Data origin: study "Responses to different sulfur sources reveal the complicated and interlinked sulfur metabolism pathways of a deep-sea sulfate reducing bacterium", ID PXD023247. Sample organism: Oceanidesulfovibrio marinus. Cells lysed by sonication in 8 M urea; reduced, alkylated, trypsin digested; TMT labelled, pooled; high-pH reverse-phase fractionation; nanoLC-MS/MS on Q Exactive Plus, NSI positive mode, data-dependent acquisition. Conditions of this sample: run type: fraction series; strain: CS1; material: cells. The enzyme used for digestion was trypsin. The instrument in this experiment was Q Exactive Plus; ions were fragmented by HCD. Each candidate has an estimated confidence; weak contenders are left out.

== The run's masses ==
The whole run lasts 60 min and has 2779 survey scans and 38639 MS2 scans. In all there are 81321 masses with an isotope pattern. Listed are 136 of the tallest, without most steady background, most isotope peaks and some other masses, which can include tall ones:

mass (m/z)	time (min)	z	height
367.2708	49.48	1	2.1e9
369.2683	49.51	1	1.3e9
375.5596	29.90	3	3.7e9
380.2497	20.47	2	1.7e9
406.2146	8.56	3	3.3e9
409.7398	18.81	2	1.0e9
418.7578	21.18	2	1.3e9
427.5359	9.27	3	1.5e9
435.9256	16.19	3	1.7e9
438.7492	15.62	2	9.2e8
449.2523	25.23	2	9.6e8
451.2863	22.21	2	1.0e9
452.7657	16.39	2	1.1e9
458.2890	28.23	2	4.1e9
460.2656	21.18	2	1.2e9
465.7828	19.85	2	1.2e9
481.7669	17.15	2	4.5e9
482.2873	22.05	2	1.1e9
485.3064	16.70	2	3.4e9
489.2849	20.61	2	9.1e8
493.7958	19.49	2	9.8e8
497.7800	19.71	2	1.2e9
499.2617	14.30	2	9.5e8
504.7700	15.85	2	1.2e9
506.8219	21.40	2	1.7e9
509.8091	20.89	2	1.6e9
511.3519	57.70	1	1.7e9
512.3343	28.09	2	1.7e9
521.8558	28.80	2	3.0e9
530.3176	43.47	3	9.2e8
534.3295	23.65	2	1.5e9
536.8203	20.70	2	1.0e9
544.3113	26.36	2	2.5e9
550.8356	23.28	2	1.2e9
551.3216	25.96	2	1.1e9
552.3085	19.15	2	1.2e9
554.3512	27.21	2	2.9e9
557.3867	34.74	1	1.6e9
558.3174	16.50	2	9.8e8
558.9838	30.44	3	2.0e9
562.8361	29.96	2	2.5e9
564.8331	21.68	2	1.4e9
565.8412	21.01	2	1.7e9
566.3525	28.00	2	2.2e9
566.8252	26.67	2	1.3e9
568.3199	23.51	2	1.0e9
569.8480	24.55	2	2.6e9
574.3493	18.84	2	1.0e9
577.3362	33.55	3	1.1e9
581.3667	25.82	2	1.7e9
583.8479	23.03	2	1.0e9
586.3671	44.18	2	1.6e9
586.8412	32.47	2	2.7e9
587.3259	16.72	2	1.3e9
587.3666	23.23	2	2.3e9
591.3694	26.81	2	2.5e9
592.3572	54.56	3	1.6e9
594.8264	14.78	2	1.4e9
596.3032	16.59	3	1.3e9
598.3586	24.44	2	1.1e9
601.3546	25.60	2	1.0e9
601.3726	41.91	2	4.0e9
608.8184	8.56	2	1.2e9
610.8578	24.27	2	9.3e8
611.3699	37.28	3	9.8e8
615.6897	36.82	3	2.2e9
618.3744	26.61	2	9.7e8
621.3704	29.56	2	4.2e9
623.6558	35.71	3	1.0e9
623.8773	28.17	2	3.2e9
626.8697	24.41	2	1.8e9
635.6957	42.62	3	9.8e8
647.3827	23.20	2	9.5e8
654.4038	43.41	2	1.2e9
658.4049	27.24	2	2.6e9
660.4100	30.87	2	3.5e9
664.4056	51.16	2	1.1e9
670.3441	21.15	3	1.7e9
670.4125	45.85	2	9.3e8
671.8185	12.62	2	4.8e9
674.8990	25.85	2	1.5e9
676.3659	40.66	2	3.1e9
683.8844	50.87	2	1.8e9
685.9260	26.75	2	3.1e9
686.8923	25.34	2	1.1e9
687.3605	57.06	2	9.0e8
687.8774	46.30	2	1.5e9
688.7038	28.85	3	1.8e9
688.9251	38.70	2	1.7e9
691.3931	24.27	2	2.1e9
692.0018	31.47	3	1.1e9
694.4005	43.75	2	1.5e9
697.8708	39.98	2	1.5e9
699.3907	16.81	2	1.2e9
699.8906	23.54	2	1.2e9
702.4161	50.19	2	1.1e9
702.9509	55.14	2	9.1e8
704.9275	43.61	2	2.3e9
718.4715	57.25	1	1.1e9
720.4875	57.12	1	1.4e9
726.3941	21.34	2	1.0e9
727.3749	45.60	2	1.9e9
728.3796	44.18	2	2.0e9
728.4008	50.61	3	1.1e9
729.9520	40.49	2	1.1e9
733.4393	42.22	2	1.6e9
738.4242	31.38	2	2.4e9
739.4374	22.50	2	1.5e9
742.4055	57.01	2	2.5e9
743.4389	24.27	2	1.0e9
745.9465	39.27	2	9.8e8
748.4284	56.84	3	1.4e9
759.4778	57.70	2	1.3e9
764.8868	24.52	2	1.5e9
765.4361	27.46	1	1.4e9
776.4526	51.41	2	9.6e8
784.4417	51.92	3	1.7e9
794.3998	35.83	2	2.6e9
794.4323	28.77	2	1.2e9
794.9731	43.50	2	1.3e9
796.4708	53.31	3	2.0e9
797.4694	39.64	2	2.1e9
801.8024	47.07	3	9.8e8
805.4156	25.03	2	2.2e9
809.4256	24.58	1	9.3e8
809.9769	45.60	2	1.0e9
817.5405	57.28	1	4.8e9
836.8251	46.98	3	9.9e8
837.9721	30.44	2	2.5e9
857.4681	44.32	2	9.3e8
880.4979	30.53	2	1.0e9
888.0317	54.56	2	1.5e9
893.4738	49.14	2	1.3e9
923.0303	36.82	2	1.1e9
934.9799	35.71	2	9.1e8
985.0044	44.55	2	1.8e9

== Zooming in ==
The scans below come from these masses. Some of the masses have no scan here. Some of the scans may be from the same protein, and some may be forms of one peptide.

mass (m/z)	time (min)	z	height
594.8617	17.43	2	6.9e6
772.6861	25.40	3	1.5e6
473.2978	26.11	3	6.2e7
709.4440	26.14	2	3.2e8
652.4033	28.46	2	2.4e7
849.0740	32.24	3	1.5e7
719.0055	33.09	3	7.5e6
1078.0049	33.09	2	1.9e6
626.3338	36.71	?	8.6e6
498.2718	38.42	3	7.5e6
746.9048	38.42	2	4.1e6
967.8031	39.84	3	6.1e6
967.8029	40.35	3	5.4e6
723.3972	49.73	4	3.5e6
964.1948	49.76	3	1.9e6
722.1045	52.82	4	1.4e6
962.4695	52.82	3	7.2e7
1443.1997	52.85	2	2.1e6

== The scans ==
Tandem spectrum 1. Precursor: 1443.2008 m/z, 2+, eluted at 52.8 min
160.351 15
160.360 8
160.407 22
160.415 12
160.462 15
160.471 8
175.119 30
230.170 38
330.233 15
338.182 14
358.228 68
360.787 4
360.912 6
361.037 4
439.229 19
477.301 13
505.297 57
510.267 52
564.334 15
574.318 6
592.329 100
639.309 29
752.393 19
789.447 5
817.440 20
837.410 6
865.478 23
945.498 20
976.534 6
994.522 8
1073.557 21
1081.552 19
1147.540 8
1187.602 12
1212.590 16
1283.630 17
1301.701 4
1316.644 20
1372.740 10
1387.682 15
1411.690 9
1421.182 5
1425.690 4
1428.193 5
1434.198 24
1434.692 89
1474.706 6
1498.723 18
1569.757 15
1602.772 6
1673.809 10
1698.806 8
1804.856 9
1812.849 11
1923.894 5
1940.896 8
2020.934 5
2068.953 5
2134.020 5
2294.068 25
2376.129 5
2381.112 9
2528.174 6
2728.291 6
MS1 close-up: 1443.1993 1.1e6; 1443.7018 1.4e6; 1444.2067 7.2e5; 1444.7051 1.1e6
Explained peaks:
175.12  y1
230.17  cleaved tag
330.23  a1
338.18  y2
358.23  b1
439.23  y3
477.30  a2
505.30  b2
510.27  y4
564.33  a3
574.32  b3-H2O
592.33  b3
639.31  y5
752.39  y6
789.45  a5
817.44  b5
865.48  y7
945.50  b6
994.52  y8
1073.56  b7
1081.55  y9
1147.54  y20^2+
1187.60  b8
1212.59  y10
1283.63  y11
1316.64  b9
1387.68  b10
1411.69  y12
1434.20  precursor-H2O^2+
1434.69  precursor-NH3^2+
1474.71  b11
1498.72  y13
1569.76  y14
1602.77  b12
1673.81  b13
1698.81  y15
1804.86  b14
1812.85  y16
1940.90  y17
2020.93  b16
2068.95  y18
2134.02  b17
2294.07  y20
2376.13  b19
2381.11  y21
2528.17  y22
Hits:
1) [TMT6plex]-QFSPQQQNEASQAMSELLEATYR 99%

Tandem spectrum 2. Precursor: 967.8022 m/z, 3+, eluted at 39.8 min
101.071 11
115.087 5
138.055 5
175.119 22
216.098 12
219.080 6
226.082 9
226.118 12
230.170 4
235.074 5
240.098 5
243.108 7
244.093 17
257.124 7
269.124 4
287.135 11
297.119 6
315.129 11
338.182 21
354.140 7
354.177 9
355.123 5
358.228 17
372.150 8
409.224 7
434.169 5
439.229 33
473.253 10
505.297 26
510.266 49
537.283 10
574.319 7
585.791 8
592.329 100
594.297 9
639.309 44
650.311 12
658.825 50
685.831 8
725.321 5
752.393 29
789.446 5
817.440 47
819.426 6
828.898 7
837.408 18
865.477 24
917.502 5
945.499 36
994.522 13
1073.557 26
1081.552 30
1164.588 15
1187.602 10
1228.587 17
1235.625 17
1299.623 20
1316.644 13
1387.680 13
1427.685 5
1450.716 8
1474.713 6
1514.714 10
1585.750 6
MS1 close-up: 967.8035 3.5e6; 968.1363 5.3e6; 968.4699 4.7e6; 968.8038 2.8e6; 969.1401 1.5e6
Relative to scan 1, this peptide measures about 16.00 Da heavier. Recurring here: scan 1's y2, y3, y4, y5, y6, y7, y8 and y9. Moved by the same mass: scan 1's y10 to 1228.59, y11 to 1299.62, y12 to 1427.69, y13 to 1514.71, y14 to 1585.75.
Explained peaks:
101.07  imm(Q)
175.12  y1
216.10  int SQ
219.08  int AM[Oxidation]
226.08  int NE-H2O
226.12  int PQ
230.17  cleaved tag
235.07  int M[Oxidation]S
243.11  int QN
244.09  int NE
257.12  int QQ
269.12  int ASQ-H2O
287.14  int ASQ
297.12  int NEA-H2O
315.13  int NEA
338.18  y2
354.14  int QNE-H2O
354.18  int PQQ
358.23  b1
372.15  int QNE
434.17  int SQAM[Oxidation]
439.23  y3
505.30  b2
510.27  y4
574.32  b3-H2O
592.33  b3
639.31  y5
650.31  y11^2+
725.32  int PQQQNE
752.39  y6
789.45  a5
817.44  b5
865.48  y7
917.50  a6
945.50  b6
994.52  y8
1073.56  b7
1081.55  y9
1164.59  y10-CH4SO
1187.60  b8
1228.59  y10
1235.63  y11-CH4SO
1299.62  y11
1316.64  b9
1387.68  b10
1427.69  y12
1450.72  y13-CH4SO
1474.71  b11
1514.71  y13
1585.75  y14
Hits:
1) [TMT6plex]-QFSPQQQNEASQAM[Oxidation]SELLEATYR 99%

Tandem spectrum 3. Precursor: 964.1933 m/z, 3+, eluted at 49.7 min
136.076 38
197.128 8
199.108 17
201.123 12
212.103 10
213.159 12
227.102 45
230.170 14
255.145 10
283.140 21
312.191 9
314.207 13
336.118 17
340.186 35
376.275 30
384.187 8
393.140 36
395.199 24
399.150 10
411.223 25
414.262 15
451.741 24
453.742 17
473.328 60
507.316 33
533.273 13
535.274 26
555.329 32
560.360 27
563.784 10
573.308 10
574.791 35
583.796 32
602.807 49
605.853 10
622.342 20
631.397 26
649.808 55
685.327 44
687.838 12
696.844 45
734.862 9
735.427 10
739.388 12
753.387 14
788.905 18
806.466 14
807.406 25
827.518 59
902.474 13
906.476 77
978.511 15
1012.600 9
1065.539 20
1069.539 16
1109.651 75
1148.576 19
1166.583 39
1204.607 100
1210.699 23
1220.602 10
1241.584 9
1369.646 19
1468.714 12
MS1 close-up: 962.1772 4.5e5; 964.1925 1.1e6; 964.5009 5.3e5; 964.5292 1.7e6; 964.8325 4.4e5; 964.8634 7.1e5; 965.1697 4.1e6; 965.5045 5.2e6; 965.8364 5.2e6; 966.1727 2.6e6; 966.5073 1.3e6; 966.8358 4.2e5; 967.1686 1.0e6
Explained peaks:
136.08  imm(Y)
212.10  int PGG
230.17  cleaved tag
283.14  int PGGA
314.21  int LVT
336.12  int YGD
376.28  y1
393.14  int YGDG
414.26  y6^2+
473.33  y2
555.33  y10^2+
560.36  y3
573.31  b3
605.85  y11^2+
631.40  y4
807.41  b5
827.52  y6
906.48  b6
1012.60  y9
1069.54  b7
1109.65  y10
1210.70  y11
1241.58  b9
1369.65  b11
1468.71  b12
Hits:
1) [TMT6plex]-DLDYAVYGDGAVLVTPGGAPVASPK[TMT6plex] 99%

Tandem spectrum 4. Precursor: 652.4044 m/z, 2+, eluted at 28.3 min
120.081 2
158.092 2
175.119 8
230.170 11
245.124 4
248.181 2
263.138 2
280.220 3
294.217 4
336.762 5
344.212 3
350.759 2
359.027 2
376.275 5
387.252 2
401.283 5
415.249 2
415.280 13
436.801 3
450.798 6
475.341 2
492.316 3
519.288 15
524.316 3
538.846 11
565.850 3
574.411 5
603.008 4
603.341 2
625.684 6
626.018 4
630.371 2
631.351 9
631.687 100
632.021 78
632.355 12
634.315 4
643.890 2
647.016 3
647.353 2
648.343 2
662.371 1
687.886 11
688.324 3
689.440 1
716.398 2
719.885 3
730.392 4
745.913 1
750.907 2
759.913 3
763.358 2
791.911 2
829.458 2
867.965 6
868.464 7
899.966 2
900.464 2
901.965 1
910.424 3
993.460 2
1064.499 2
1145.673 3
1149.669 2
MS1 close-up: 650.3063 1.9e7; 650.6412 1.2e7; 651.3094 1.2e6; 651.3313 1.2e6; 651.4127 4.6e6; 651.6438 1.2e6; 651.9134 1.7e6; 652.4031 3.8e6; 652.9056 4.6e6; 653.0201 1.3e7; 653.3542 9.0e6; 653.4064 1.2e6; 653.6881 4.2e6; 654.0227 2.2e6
Explained peaks:
230.17  cleaved tag
344.21  b1
376.28  y1
387.25  a2
415.25  b2
475.34  y2
574.41  y3
643.89  precursor-NH3^2+
689.44  y4
730.39  b5
829.46  b6
Hits:
1) [TMT6plex]-NASIDVVK[TMT6plex] 90%
Likely co-fragmented peptide: [TMT6plex]-K[TMT6plex]IEAM[Oxidation]FEDGSISR (3+, m/z 653.02): y1 175.12, y5 519.29, y6 634.32, y7 763.36, y8 910.42

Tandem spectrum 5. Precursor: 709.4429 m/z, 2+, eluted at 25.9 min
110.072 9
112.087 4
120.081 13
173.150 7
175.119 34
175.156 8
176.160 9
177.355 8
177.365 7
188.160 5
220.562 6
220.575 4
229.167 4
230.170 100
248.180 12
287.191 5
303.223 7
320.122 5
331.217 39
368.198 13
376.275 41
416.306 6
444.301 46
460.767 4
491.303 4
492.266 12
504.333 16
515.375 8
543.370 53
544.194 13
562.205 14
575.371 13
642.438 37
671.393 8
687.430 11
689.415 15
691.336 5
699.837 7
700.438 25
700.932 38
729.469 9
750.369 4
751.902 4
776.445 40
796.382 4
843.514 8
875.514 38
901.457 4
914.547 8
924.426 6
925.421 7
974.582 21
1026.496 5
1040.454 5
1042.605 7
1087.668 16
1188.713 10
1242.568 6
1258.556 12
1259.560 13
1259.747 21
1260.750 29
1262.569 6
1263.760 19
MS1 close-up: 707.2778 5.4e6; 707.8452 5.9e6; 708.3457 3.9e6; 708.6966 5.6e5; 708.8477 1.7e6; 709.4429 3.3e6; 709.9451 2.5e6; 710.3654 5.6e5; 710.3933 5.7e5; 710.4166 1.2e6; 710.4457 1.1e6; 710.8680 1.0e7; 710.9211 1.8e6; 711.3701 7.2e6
Explained peaks:
230.17  cleaved tag
303.22  a1
331.22  b1
376.28  y1
416.31  a2
444.30  b2
504.33  y2
515.38  a3
543.37  b3
575.37  y3
642.44  b4
689.42  y4
700.44  precursor-H2O^2+
700.93  precursor-NH3^2+
729.47  b5
776.45  y5
843.51  b6
875.51  y6
914.55  b7
974.58  y7
1042.61  b8
1087.67  y8
Hits:
1) [TMT6plex]-TLVVSNAQK[TMT6plex] 99%

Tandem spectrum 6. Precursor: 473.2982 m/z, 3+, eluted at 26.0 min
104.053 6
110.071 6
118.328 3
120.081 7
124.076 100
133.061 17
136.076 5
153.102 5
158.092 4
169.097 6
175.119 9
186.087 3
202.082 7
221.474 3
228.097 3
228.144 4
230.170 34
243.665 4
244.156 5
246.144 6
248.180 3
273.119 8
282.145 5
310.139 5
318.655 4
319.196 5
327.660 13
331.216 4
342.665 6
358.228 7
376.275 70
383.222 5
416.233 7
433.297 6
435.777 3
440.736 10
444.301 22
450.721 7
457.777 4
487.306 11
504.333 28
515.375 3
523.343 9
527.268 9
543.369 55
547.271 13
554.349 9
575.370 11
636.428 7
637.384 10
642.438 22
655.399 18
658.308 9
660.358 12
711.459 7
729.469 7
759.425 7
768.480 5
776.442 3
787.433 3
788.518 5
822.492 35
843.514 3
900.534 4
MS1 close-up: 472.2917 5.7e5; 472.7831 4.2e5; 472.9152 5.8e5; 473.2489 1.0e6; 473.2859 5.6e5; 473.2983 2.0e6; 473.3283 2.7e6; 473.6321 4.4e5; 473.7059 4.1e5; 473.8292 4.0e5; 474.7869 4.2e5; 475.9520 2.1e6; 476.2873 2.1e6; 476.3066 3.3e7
The same neutral mass as scan 5, in a different charge state and at about the same time. The peaks in common include that scan's b3, b4, b5, b6, y1, y2, y3 and y5.
Explained peaks:
230.17  cleaved tag
244.16  y2-NH3^2+
273.12  int SNA
331.22  b1
376.28  y1
444.30  b2
487.31  y2-NH3
504.33  y2
515.38  a3
543.37  b3
575.37  y3
642.44  b4
711.46  b5-H2O
729.47  b5
759.43  y5-NH3
776.44  y5
843.51  b6
Hits:
1) [TMT6plex]-TLVVSNAQK[TMT6plex] 99%

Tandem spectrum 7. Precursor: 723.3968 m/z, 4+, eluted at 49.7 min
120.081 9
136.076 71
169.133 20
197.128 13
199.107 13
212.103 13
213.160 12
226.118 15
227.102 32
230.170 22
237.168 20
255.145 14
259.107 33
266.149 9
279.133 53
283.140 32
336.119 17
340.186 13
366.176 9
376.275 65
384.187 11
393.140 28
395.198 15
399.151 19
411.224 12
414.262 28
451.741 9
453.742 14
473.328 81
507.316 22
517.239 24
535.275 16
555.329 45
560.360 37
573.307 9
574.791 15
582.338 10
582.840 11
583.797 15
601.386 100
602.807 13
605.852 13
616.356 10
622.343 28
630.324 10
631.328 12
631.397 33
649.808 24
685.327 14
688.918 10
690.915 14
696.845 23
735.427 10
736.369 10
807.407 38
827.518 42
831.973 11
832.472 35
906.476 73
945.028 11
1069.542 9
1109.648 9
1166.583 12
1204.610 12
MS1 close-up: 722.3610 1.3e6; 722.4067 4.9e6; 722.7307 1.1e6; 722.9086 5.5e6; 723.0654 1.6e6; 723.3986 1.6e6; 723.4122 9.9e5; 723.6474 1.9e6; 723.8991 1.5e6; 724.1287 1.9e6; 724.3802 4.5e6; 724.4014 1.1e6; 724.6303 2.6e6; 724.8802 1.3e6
Same neutral mass as scan 3, in a different charge state and at about the same time. The peaks in common include that scan's y2, y3, y4, y6, y6^2+, y10, y10^2+ and y11^2+.
Explained peaks:
136.08  imm(Y)
212.10  int PGG
226.12  int GAP
230.17  cleaved tag
237.17  y2^2+
283.14  int PGGA
336.12  int YGD
376.28  y1
393.14  int YGDG
414.26  y6^2+
473.33  y2
555.33  y10^2+
560.36  y3
573.31  b3
605.85  y11^2+
631.40  y4
736.37  b4
807.41  b5
827.52  y6
906.48  b6
1069.54  b7
1109.65  y10
Hits:
1) [TMT6plex]-DLDYAVYGDGAVLVTPGGAPVASPK[TMT6plex] 99%

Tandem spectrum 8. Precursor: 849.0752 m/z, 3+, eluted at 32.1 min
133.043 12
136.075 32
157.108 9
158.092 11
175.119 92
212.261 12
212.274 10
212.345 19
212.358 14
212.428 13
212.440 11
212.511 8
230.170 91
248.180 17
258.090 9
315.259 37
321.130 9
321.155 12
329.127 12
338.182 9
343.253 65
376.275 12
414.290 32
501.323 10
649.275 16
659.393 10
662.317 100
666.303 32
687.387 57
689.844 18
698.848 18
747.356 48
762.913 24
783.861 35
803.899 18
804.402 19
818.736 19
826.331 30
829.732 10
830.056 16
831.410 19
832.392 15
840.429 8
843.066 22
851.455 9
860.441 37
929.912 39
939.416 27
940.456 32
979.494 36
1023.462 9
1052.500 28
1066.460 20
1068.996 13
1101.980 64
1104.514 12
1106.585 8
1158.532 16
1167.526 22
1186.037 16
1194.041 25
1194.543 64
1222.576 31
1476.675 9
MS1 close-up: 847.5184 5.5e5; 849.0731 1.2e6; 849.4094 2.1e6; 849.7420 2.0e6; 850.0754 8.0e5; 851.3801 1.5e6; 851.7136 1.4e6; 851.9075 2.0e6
Explained peaks:
133.04  imm(C(cam))
136.08  imm(Y)
157.11  y1-H2O
158.09  y1-NH3
175.12  y1
230.17  cleaved tag
258.09  int C[Carbamidomethyl]P
315.26  a1
321.16  y2-NH3
329.13  int PC[Carbamidomethyl]A
338.18  y2
343.25  b1
414.29  b2
501.32  b3
649.28  y5-NH3
659.39  a5
662.32  y10^2+
666.30  y5
687.39  b5
689.84  b10^2+
747.36  b11^2+
783.86  y12^2+
803.90  b12^2+
804.40  b12^2+ isotope
826.33  y6
843.07  precursor-H2O^3+
860.44  b13^2+
929.91  y14^2+
939.42  y7
940.46  b14^2+
979.49  b7
1052.50  y8
1066.46  y17^2+
1069.00  b16^2+
1101.98  y18^2+
1104.51  b17^2+
1167.53  y9
1186.04  b18^2+
1222.58  b9
1476.68  b11-NH3
Hits:
1) [TMT6plex]-IASGEYEQDRDIIC[Carbamidomethyl]PC[Carbamidomethyl]AYR 99%

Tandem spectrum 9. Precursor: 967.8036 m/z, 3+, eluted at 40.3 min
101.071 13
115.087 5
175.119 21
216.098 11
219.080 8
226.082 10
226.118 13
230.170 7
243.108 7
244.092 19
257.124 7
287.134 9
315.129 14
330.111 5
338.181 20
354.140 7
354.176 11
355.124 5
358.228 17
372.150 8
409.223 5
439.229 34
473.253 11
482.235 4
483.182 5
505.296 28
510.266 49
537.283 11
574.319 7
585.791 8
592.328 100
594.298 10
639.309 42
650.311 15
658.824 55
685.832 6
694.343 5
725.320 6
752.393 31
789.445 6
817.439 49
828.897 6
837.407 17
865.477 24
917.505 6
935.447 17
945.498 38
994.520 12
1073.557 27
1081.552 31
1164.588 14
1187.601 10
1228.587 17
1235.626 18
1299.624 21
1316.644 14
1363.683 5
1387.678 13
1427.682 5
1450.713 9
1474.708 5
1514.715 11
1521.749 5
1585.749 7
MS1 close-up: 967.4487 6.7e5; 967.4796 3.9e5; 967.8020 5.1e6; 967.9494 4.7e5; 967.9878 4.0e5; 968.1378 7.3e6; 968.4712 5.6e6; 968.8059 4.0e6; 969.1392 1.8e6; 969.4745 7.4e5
Same precursor as scan 2. The peaks in common include that scan's y8, y9, y10, y11, y11^2+, y12, y13 and y14.
Explained peaks:
101.07  imm(Q)
175.12  y1
216.10  int SQ
219.08  int AM[Oxidation]
226.08  int NE-H2O
226.12  int PQ
230.17  cleaved tag
243.11  int QN
244.09  int NE
257.12  int QQ
287.13  int ASQ
315.13  int NEA
338.18  y2
354.14  int QNE-H2O
354.18  int PQQ
358.23  b1
372.15  int QNE
439.23  y3
482.24  int PQQQ
505.30  b2
510.27  y4
574.32  b3-H2O
592.33  b3
639.31  y5
650.31  y11^2+
725.32  int PQQQNE
752.39  y6
789.45  a5
817.44  b5
865.48  y7
917.51  a6
945.50  b6
994.52  y8
1073.56  b7
1081.55  y9
1164.59  y10-CH4SO
1187.60  b8
1228.59  y10
1235.63  y11-CH4SO
1299.62  y11
1316.64  b9
1363.68  y12-CH4SO
1387.68  b10
1427.68  y12
1450.71  y13-CH4SO
1474.71  b11
1514.72  y13
1521.75  y14-CH4SO
1585.75  y14
Hits:
1) [TMT6plex]-QFSPQQQNEASQAM[Oxidation]SELLEATYR 99%

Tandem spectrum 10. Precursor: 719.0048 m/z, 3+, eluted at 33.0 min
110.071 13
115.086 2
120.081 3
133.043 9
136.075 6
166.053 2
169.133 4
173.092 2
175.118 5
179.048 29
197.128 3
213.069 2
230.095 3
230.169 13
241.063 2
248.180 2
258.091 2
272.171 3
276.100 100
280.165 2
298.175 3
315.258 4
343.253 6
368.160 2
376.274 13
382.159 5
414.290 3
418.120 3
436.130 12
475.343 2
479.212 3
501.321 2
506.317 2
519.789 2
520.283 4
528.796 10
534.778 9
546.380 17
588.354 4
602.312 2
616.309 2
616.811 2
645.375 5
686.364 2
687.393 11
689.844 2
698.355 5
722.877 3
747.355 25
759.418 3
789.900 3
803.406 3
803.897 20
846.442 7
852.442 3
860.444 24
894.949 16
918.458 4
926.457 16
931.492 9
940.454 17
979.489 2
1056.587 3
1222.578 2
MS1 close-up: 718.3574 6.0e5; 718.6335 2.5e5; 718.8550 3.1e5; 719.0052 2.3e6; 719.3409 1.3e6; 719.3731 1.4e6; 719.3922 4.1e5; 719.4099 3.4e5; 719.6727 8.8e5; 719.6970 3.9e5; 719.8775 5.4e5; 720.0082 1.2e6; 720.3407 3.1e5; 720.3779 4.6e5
Against scan 8, this peptide measures about 390.21 Da lighter. The peaks in common include that scan's b3, b7, b9, b10^2+, b11^2+, b12^2+, b13^2+ and b14^2+. Shifted by that mass: that scan's y6 to 436.13 (y3 here).
Explained peaks:
133.04  imm(C(cam))
136.08  imm(Y)
179.05  y1
230.17  cleaved tag
258.09  y2-H2O
276.10  y2
315.26  a1
343.25  b1
414.29  b2
418.12  y3-H2O
436.13  y3
501.32  b3
689.84  b10^2+
747.36  b11^2+
803.90  b12^2+
860.44  b13^2+
940.45  b14^2+
979.49  b7
1222.58  b9
Hits:
1) [TMT6plex]-IASGEYEQDRDIIC[Carbamidomethyl]PC[Carbamidomethyl] 99%

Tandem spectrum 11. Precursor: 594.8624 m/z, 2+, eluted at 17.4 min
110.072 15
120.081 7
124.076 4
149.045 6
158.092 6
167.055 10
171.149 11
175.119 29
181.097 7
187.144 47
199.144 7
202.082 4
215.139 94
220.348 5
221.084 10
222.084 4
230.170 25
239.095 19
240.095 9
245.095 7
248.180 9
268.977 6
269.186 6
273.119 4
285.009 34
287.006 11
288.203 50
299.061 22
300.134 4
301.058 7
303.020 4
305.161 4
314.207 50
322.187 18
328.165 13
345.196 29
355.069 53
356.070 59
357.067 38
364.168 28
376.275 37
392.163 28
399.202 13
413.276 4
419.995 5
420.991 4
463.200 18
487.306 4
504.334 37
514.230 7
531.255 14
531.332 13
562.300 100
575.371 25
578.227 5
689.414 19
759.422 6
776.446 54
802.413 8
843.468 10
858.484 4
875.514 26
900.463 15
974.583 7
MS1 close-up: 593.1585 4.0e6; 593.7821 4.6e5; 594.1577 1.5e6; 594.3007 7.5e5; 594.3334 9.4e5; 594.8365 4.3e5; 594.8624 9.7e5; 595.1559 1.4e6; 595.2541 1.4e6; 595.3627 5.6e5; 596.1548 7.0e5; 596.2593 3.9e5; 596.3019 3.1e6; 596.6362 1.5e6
Relative to scan 5, the neutral mass is about 229.16 Da lighter. The peaks in common include scan 5's y1, y2, y3, y4, y5, y6 and y7. Moved by the same mass: scan 5's b2 to 215.14, b3 to 314.21, b4 to 413.28.
Explained peaks:
187.14  a2
215.14  b2
230.17  cleaved tag
273.12  int SNA
314.21  b3
376.28  y1
413.28  b4
487.31  y2-NH3
504.33  y2
575.37  y3
689.41  y4
759.42  y5-NH3
776.45  y5
858.48  y6-NH3
875.51  y6
974.58  y7
Hits:
1) TLVVSNAQK[TMT6plex] 99%

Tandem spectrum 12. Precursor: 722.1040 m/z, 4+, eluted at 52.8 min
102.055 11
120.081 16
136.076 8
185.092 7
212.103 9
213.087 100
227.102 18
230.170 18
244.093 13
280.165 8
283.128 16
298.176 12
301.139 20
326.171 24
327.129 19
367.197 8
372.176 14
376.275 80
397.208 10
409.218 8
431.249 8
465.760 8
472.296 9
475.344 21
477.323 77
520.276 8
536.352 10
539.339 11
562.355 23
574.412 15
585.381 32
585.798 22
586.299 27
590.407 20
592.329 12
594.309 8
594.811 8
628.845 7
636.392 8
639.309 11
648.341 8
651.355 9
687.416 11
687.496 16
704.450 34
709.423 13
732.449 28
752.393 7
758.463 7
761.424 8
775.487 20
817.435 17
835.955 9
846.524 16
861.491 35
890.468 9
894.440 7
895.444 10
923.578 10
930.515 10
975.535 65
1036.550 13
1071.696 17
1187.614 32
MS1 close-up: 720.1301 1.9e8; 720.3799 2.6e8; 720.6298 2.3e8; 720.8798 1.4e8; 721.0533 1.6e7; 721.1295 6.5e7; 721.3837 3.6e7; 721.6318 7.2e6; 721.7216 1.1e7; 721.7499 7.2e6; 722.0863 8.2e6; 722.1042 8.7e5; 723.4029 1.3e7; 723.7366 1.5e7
The same neutral mass as scan 1, in a different charge state and at about the same time. The peaks in common include that scan's b3, b5, y5 and y6.
Explained peaks:
102.06  imm(E)
120.08  imm(F)
136.08  imm(Y)
230.17  cleaved tag
592.33  b3
639.31  y5
752.39  y6
817.44  b5
Hits:
1) [TMT6plex]-QFSPQQQNEASQAMSELLEATYR 60%

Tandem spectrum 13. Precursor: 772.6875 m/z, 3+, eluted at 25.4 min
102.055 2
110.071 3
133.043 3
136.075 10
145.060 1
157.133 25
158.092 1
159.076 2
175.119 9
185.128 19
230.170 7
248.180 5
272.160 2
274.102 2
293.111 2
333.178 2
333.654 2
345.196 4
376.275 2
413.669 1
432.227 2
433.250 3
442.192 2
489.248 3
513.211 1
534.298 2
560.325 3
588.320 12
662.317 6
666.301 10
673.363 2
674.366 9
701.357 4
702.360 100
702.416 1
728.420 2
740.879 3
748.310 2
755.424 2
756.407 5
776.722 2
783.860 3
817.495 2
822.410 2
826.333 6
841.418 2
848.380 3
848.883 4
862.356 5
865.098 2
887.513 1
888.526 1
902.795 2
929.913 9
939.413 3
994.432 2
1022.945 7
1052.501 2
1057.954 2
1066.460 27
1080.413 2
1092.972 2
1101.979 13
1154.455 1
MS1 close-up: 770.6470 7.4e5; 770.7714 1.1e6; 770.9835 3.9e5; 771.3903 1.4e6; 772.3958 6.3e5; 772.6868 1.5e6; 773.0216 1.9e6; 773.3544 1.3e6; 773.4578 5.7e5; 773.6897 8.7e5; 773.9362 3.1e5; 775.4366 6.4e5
Relative to scan 8, this peptide measures about 229.16 Da lighter. The peaks in common include that scan's y6, y7, y8, y10^2+, y12^2+, y14^2+, y17^2+ and y18^2+. Shifted by that mass: scan 8's b2 to 185.13, b3 to 272.16.
Explained peaks:
102.06  imm(E)
133.04  imm(C(cam))
136.08  imm(Y)
145.06  int SG
157.13  a2
158.09  y1-NH3
159.08  int AS
175.12  y1
185.13  b2
272.16  b3
274.10  int SGE
293.11  int EY
333.65  y5^2+
413.67  y6^2+
662.32  y10^2+
666.30  y5
783.86  y12^2+
826.33  y6
848.38  y13^2+
848.88  y13^2+ isotope
929.91  y14^2+
939.41  y7
994.43  y15^2+
1022.95  y16^2+
1052.50  y8
1057.95  y17-NH3^2+
1066.46  y17^2+
1092.97  y18-H2O^2+
1101.98  y18^2+
Hits:
1) IASGEYEQDRDIIC[Carbamidomethyl]PC[Carbamidomethyl]AYR 99%

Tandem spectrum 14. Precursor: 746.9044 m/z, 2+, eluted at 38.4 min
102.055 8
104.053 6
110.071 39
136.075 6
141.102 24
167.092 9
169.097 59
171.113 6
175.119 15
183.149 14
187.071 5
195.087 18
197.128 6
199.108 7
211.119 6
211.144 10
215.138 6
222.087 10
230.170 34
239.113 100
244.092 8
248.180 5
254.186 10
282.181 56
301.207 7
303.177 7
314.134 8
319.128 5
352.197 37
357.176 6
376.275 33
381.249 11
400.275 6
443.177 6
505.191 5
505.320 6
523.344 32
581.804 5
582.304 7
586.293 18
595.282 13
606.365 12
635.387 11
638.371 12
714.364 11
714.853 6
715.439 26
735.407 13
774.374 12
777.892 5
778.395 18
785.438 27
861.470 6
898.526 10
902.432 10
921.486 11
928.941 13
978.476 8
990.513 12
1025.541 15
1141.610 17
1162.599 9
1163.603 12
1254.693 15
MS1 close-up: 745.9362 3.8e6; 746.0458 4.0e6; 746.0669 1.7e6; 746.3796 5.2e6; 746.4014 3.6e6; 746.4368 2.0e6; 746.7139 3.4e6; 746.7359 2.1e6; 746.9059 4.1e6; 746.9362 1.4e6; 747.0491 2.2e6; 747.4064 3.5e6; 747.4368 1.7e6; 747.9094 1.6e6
Explained peaks:
102.06  imm(E)
110.07  imm(H)
211.12  a2
230.17  cleaved tag
239.11  b2
352.20  b3
357.18  int INE
376.28  y1
523.34  y2
595.28  b5
638.37  y3
785.44  y4
898.53  y5
1141.61  y7
1254.69  y8
Hits:
1) THINEIFDFK[TMT6plex] 99%

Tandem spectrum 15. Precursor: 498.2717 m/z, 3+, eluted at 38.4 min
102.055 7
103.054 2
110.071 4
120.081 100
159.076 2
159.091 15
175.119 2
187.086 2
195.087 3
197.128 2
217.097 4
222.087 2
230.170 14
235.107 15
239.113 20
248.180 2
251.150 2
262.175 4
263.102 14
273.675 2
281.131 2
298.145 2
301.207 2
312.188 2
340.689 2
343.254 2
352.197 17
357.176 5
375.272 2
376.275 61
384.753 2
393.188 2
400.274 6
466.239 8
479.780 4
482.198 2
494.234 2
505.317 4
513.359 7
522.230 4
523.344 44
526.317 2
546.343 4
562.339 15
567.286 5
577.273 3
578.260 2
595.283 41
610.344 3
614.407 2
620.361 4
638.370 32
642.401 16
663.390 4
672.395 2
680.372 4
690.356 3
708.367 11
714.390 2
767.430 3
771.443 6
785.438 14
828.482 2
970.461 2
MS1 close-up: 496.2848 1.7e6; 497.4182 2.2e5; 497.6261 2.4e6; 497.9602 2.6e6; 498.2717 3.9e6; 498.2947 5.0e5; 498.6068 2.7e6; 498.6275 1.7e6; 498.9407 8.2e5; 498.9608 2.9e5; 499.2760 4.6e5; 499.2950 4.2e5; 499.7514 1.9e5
Same neutral mass as scan 14, at another charge and at about the same time. The peaks in common include scan 14's b2, b3, b5, y1, y2, y3 and y4.
Explained peaks:
102.06  imm(E)
110.07  imm(H)
120.08  imm(F)
230.17  cleaved tag
235.11  int FD-CO
239.11  b2
251.15  int HI
262.18  y2^2+
263.10  int FD
298.15  b5^2+
352.20  b3
357.18  int INE
376.28  y1
466.24  b4
494.23  int HINE
523.34  y2
567.29  a5
577.27  b5-H2O
578.26  b5-NH3
595.28  b5
620.36  y3-H2O
638.37  y3
680.37  a6
690.36  b6-H2O
708.37  b6
767.43  y4-H2O
785.44  y4
970.46  b8
Hits:
1) THINEIFDFK[TMT6plex] 99%

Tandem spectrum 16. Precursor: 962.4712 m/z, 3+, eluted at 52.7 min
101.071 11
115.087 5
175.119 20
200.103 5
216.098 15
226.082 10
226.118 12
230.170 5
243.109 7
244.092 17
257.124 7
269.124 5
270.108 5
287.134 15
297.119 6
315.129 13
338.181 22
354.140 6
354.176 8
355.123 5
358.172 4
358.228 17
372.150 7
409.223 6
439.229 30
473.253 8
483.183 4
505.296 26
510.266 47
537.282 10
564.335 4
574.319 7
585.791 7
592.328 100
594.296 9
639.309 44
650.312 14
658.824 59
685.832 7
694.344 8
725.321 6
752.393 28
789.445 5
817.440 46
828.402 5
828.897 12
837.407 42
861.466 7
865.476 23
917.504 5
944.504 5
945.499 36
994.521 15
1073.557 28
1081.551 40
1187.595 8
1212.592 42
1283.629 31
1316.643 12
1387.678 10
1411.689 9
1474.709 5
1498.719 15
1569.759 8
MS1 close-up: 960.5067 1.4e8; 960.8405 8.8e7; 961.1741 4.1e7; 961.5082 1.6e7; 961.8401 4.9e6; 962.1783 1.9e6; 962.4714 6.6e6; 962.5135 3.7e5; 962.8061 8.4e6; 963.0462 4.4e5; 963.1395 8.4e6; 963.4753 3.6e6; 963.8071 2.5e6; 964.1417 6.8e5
Same neutral mass as scan 1, in a different charge state and at about the same time. Recurring here: that scan's y7, y8, y9, y10, y11, y12, y13 and y14.
Explained peaks:
101.07  imm(Q)
175.12  y1
200.10  int QA
216.10  int SQ
226.08  int NE-H2O
226.12  int PQ
230.17  cleaved tag
243.11  int QN
244.09  int NE
257.12  int QQ
269.12  int ASQ-H2O
287.13  int ASQ
297.12  int NEA-H2O
315.13  int NEA
338.18  y2
354.14  int QNE-H2O
354.18  int PQQ
358.17  int ASQA
358.23  b1
372.15  int QNE
439.23  y3
505.30  b2
510.27  y4
564.34  a3
574.32  b3-H2O
592.33  b3
639.31  y5
725.32  int PQQQNE
752.39  y6
789.45  a5
817.44  b5
865.48  y7
917.50  a6
945.50  b6
994.52  y8
1073.56  b7
1081.55  y9
1187.60  b8
1212.59  y10
1283.63  y11
1316.64  b9
1387.68  b10
1411.69  y12
1474.71  b11
1498.72  y13
1569.76  y14
Hits:
1) [TMT6plex]-QFSPQQQNEASQAMSELLEATYR 99%

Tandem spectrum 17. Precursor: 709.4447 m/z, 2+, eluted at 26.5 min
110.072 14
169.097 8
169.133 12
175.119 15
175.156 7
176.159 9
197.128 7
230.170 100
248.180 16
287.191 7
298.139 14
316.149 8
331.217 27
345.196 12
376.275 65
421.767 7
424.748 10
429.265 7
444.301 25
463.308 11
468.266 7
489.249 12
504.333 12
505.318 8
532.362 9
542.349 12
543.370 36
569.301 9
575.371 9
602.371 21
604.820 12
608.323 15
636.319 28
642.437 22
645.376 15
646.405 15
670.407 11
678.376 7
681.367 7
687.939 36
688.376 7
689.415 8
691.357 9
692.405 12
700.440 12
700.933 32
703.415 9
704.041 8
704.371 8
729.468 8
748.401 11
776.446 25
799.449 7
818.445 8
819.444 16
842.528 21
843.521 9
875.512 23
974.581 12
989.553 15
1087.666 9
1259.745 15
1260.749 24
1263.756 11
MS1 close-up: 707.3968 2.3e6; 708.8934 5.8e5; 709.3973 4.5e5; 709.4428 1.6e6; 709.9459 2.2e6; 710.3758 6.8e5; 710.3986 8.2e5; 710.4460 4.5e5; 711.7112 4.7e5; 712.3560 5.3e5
The same neutral mass as scan 6, in a different charge state and at about the same time. The peaks in common include that scan's b2, b3, b4, b5, y1, y2, y3 and y5.
Explained peaks:
230.17  cleaved tag
331.22  b1
376.28  y1
444.30  b2
504.33  y2
543.37  b3
575.37  y3
642.44  b4
689.42  y4
700.44  precursor-H2O^2+
700.93  precursor-NH3^2+
729.47  b5
776.45  y5
875.51  y6
974.58  y7
1087.67  y8
Hits:
1) [TMT6plex]-TLVVSNAQK[TMT6plex] 99%

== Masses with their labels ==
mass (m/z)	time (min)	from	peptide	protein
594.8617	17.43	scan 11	TLVVSNAQK[TMT6plex]	ABC transporter substrate-binding protein (A0ABX6NAA4)
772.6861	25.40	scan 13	IASGEYEQDRDIIC[Carbamidomethyl]PC[Carbamidomethyl]AYR	ferredoxin:thioredoxin reductase (A0ABX6NL08)
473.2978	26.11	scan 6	[TMT6plex]-TLVVSNAQK[TMT6plex]	ABC transporter substrate-binding protein (A0ABX6NAA4)
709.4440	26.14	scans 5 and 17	[TMT6plex]-TLVVSNAQK[TMT6plex]	ABC transporter substrate-binding protein (A0ABX6NAA4)
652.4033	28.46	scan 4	[TMT6plex]-NASIDVVK[TMT6plex]	ATP-binding protein (A0ABX6NF95)
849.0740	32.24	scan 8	[TMT6plex]-IASGEYEQDRDIIC[Carbamidomethyl]PC[Carbamidomethyl]AYR	ferredoxin:thioredoxin reductase (A0ABX6NL08)
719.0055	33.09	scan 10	[TMT6plex]-IASGEYEQDRDIIC[Carbamidomethyl]PC[Carbamidomethyl]	ferredoxin:thioredoxin reductase (A0ABX6NL08)
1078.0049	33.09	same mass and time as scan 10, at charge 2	[TMT6plex]-IASGEYEQDRDIIC[Carbamidomethyl]PC[Carbamidomethyl]	ferredoxin:thioredoxin reductase (A0ABX6NL08)
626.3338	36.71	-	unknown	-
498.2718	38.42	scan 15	THINEIFDFK[TMT6plex]	ABC transporter substrate-binding protein (A0ABX6NAA4)
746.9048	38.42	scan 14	THINEIFDFK[TMT6plex]	ABC transporter substrate-binding protein (A0ABX6NAA4)
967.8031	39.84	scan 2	[TMT6plex]-QFSPQQQNEASQAM[Oxidation]SELLEATYR	ABC transporter substrate-binding protein (A0ABX6NAA4)
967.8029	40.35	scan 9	[TMT6plex]-QFSPQQQNEASQAM[Oxidation]SELLEATYR	ABC transporter substrate-binding protein (A0ABX6NAA4)
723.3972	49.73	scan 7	[TMT6plex]-DLDYAVYGDGAVLVTPGGAPVASPK[TMT6plex]	ATP-binding protein (A0ABX6NF95)
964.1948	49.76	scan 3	[TMT6plex]-DLDYAVYGDGAVLVTPGGAPVASPK[TMT6plex]	ATP-binding protein (A0ABX6NF95)
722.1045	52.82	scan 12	[TMT6plex]-QFSPQQQNEASQAMSELLEATYR (uncertain)	ABC transporter substrate-binding protein (A0ABX6NAA4), if the peptide is right
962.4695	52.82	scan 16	[TMT6plex]-QFSPQQQNEASQAMSELLEATYR	ABC transporter substrate-binding protein (A0ABX6NAA4)
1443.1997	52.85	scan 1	[TMT6plex]-QFSPQQQNEASQAMSELLEATYR	ABC transporter substrate-binding protein (A0ABX6NAA4)

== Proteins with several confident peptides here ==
- Scans 1, 2, 5, 6, 9, 11, 14, 15, 16 and 17: 3 peptides of ABC transporter substrate-binding protein (E8L03_00690, A0ABX6NAA4). These scans cover residues 63-72, 85-107 and 135-143 of its 204 residues. Scan 12 may belong here too.
- Scans 3, 4 and 7: 2 peptides of ATP-binding protein (E8L03_10125, A0ABX6NF95). These scans cover residues 15-22 and 24-48 of its 414 residues.
- Scans 8, 10 and 13: 2 peptides of ferredoxin:thioredoxin reductase (E8L03_06545, A0ABX6NL08). These scans cover residues 52-70 of its 112 residues.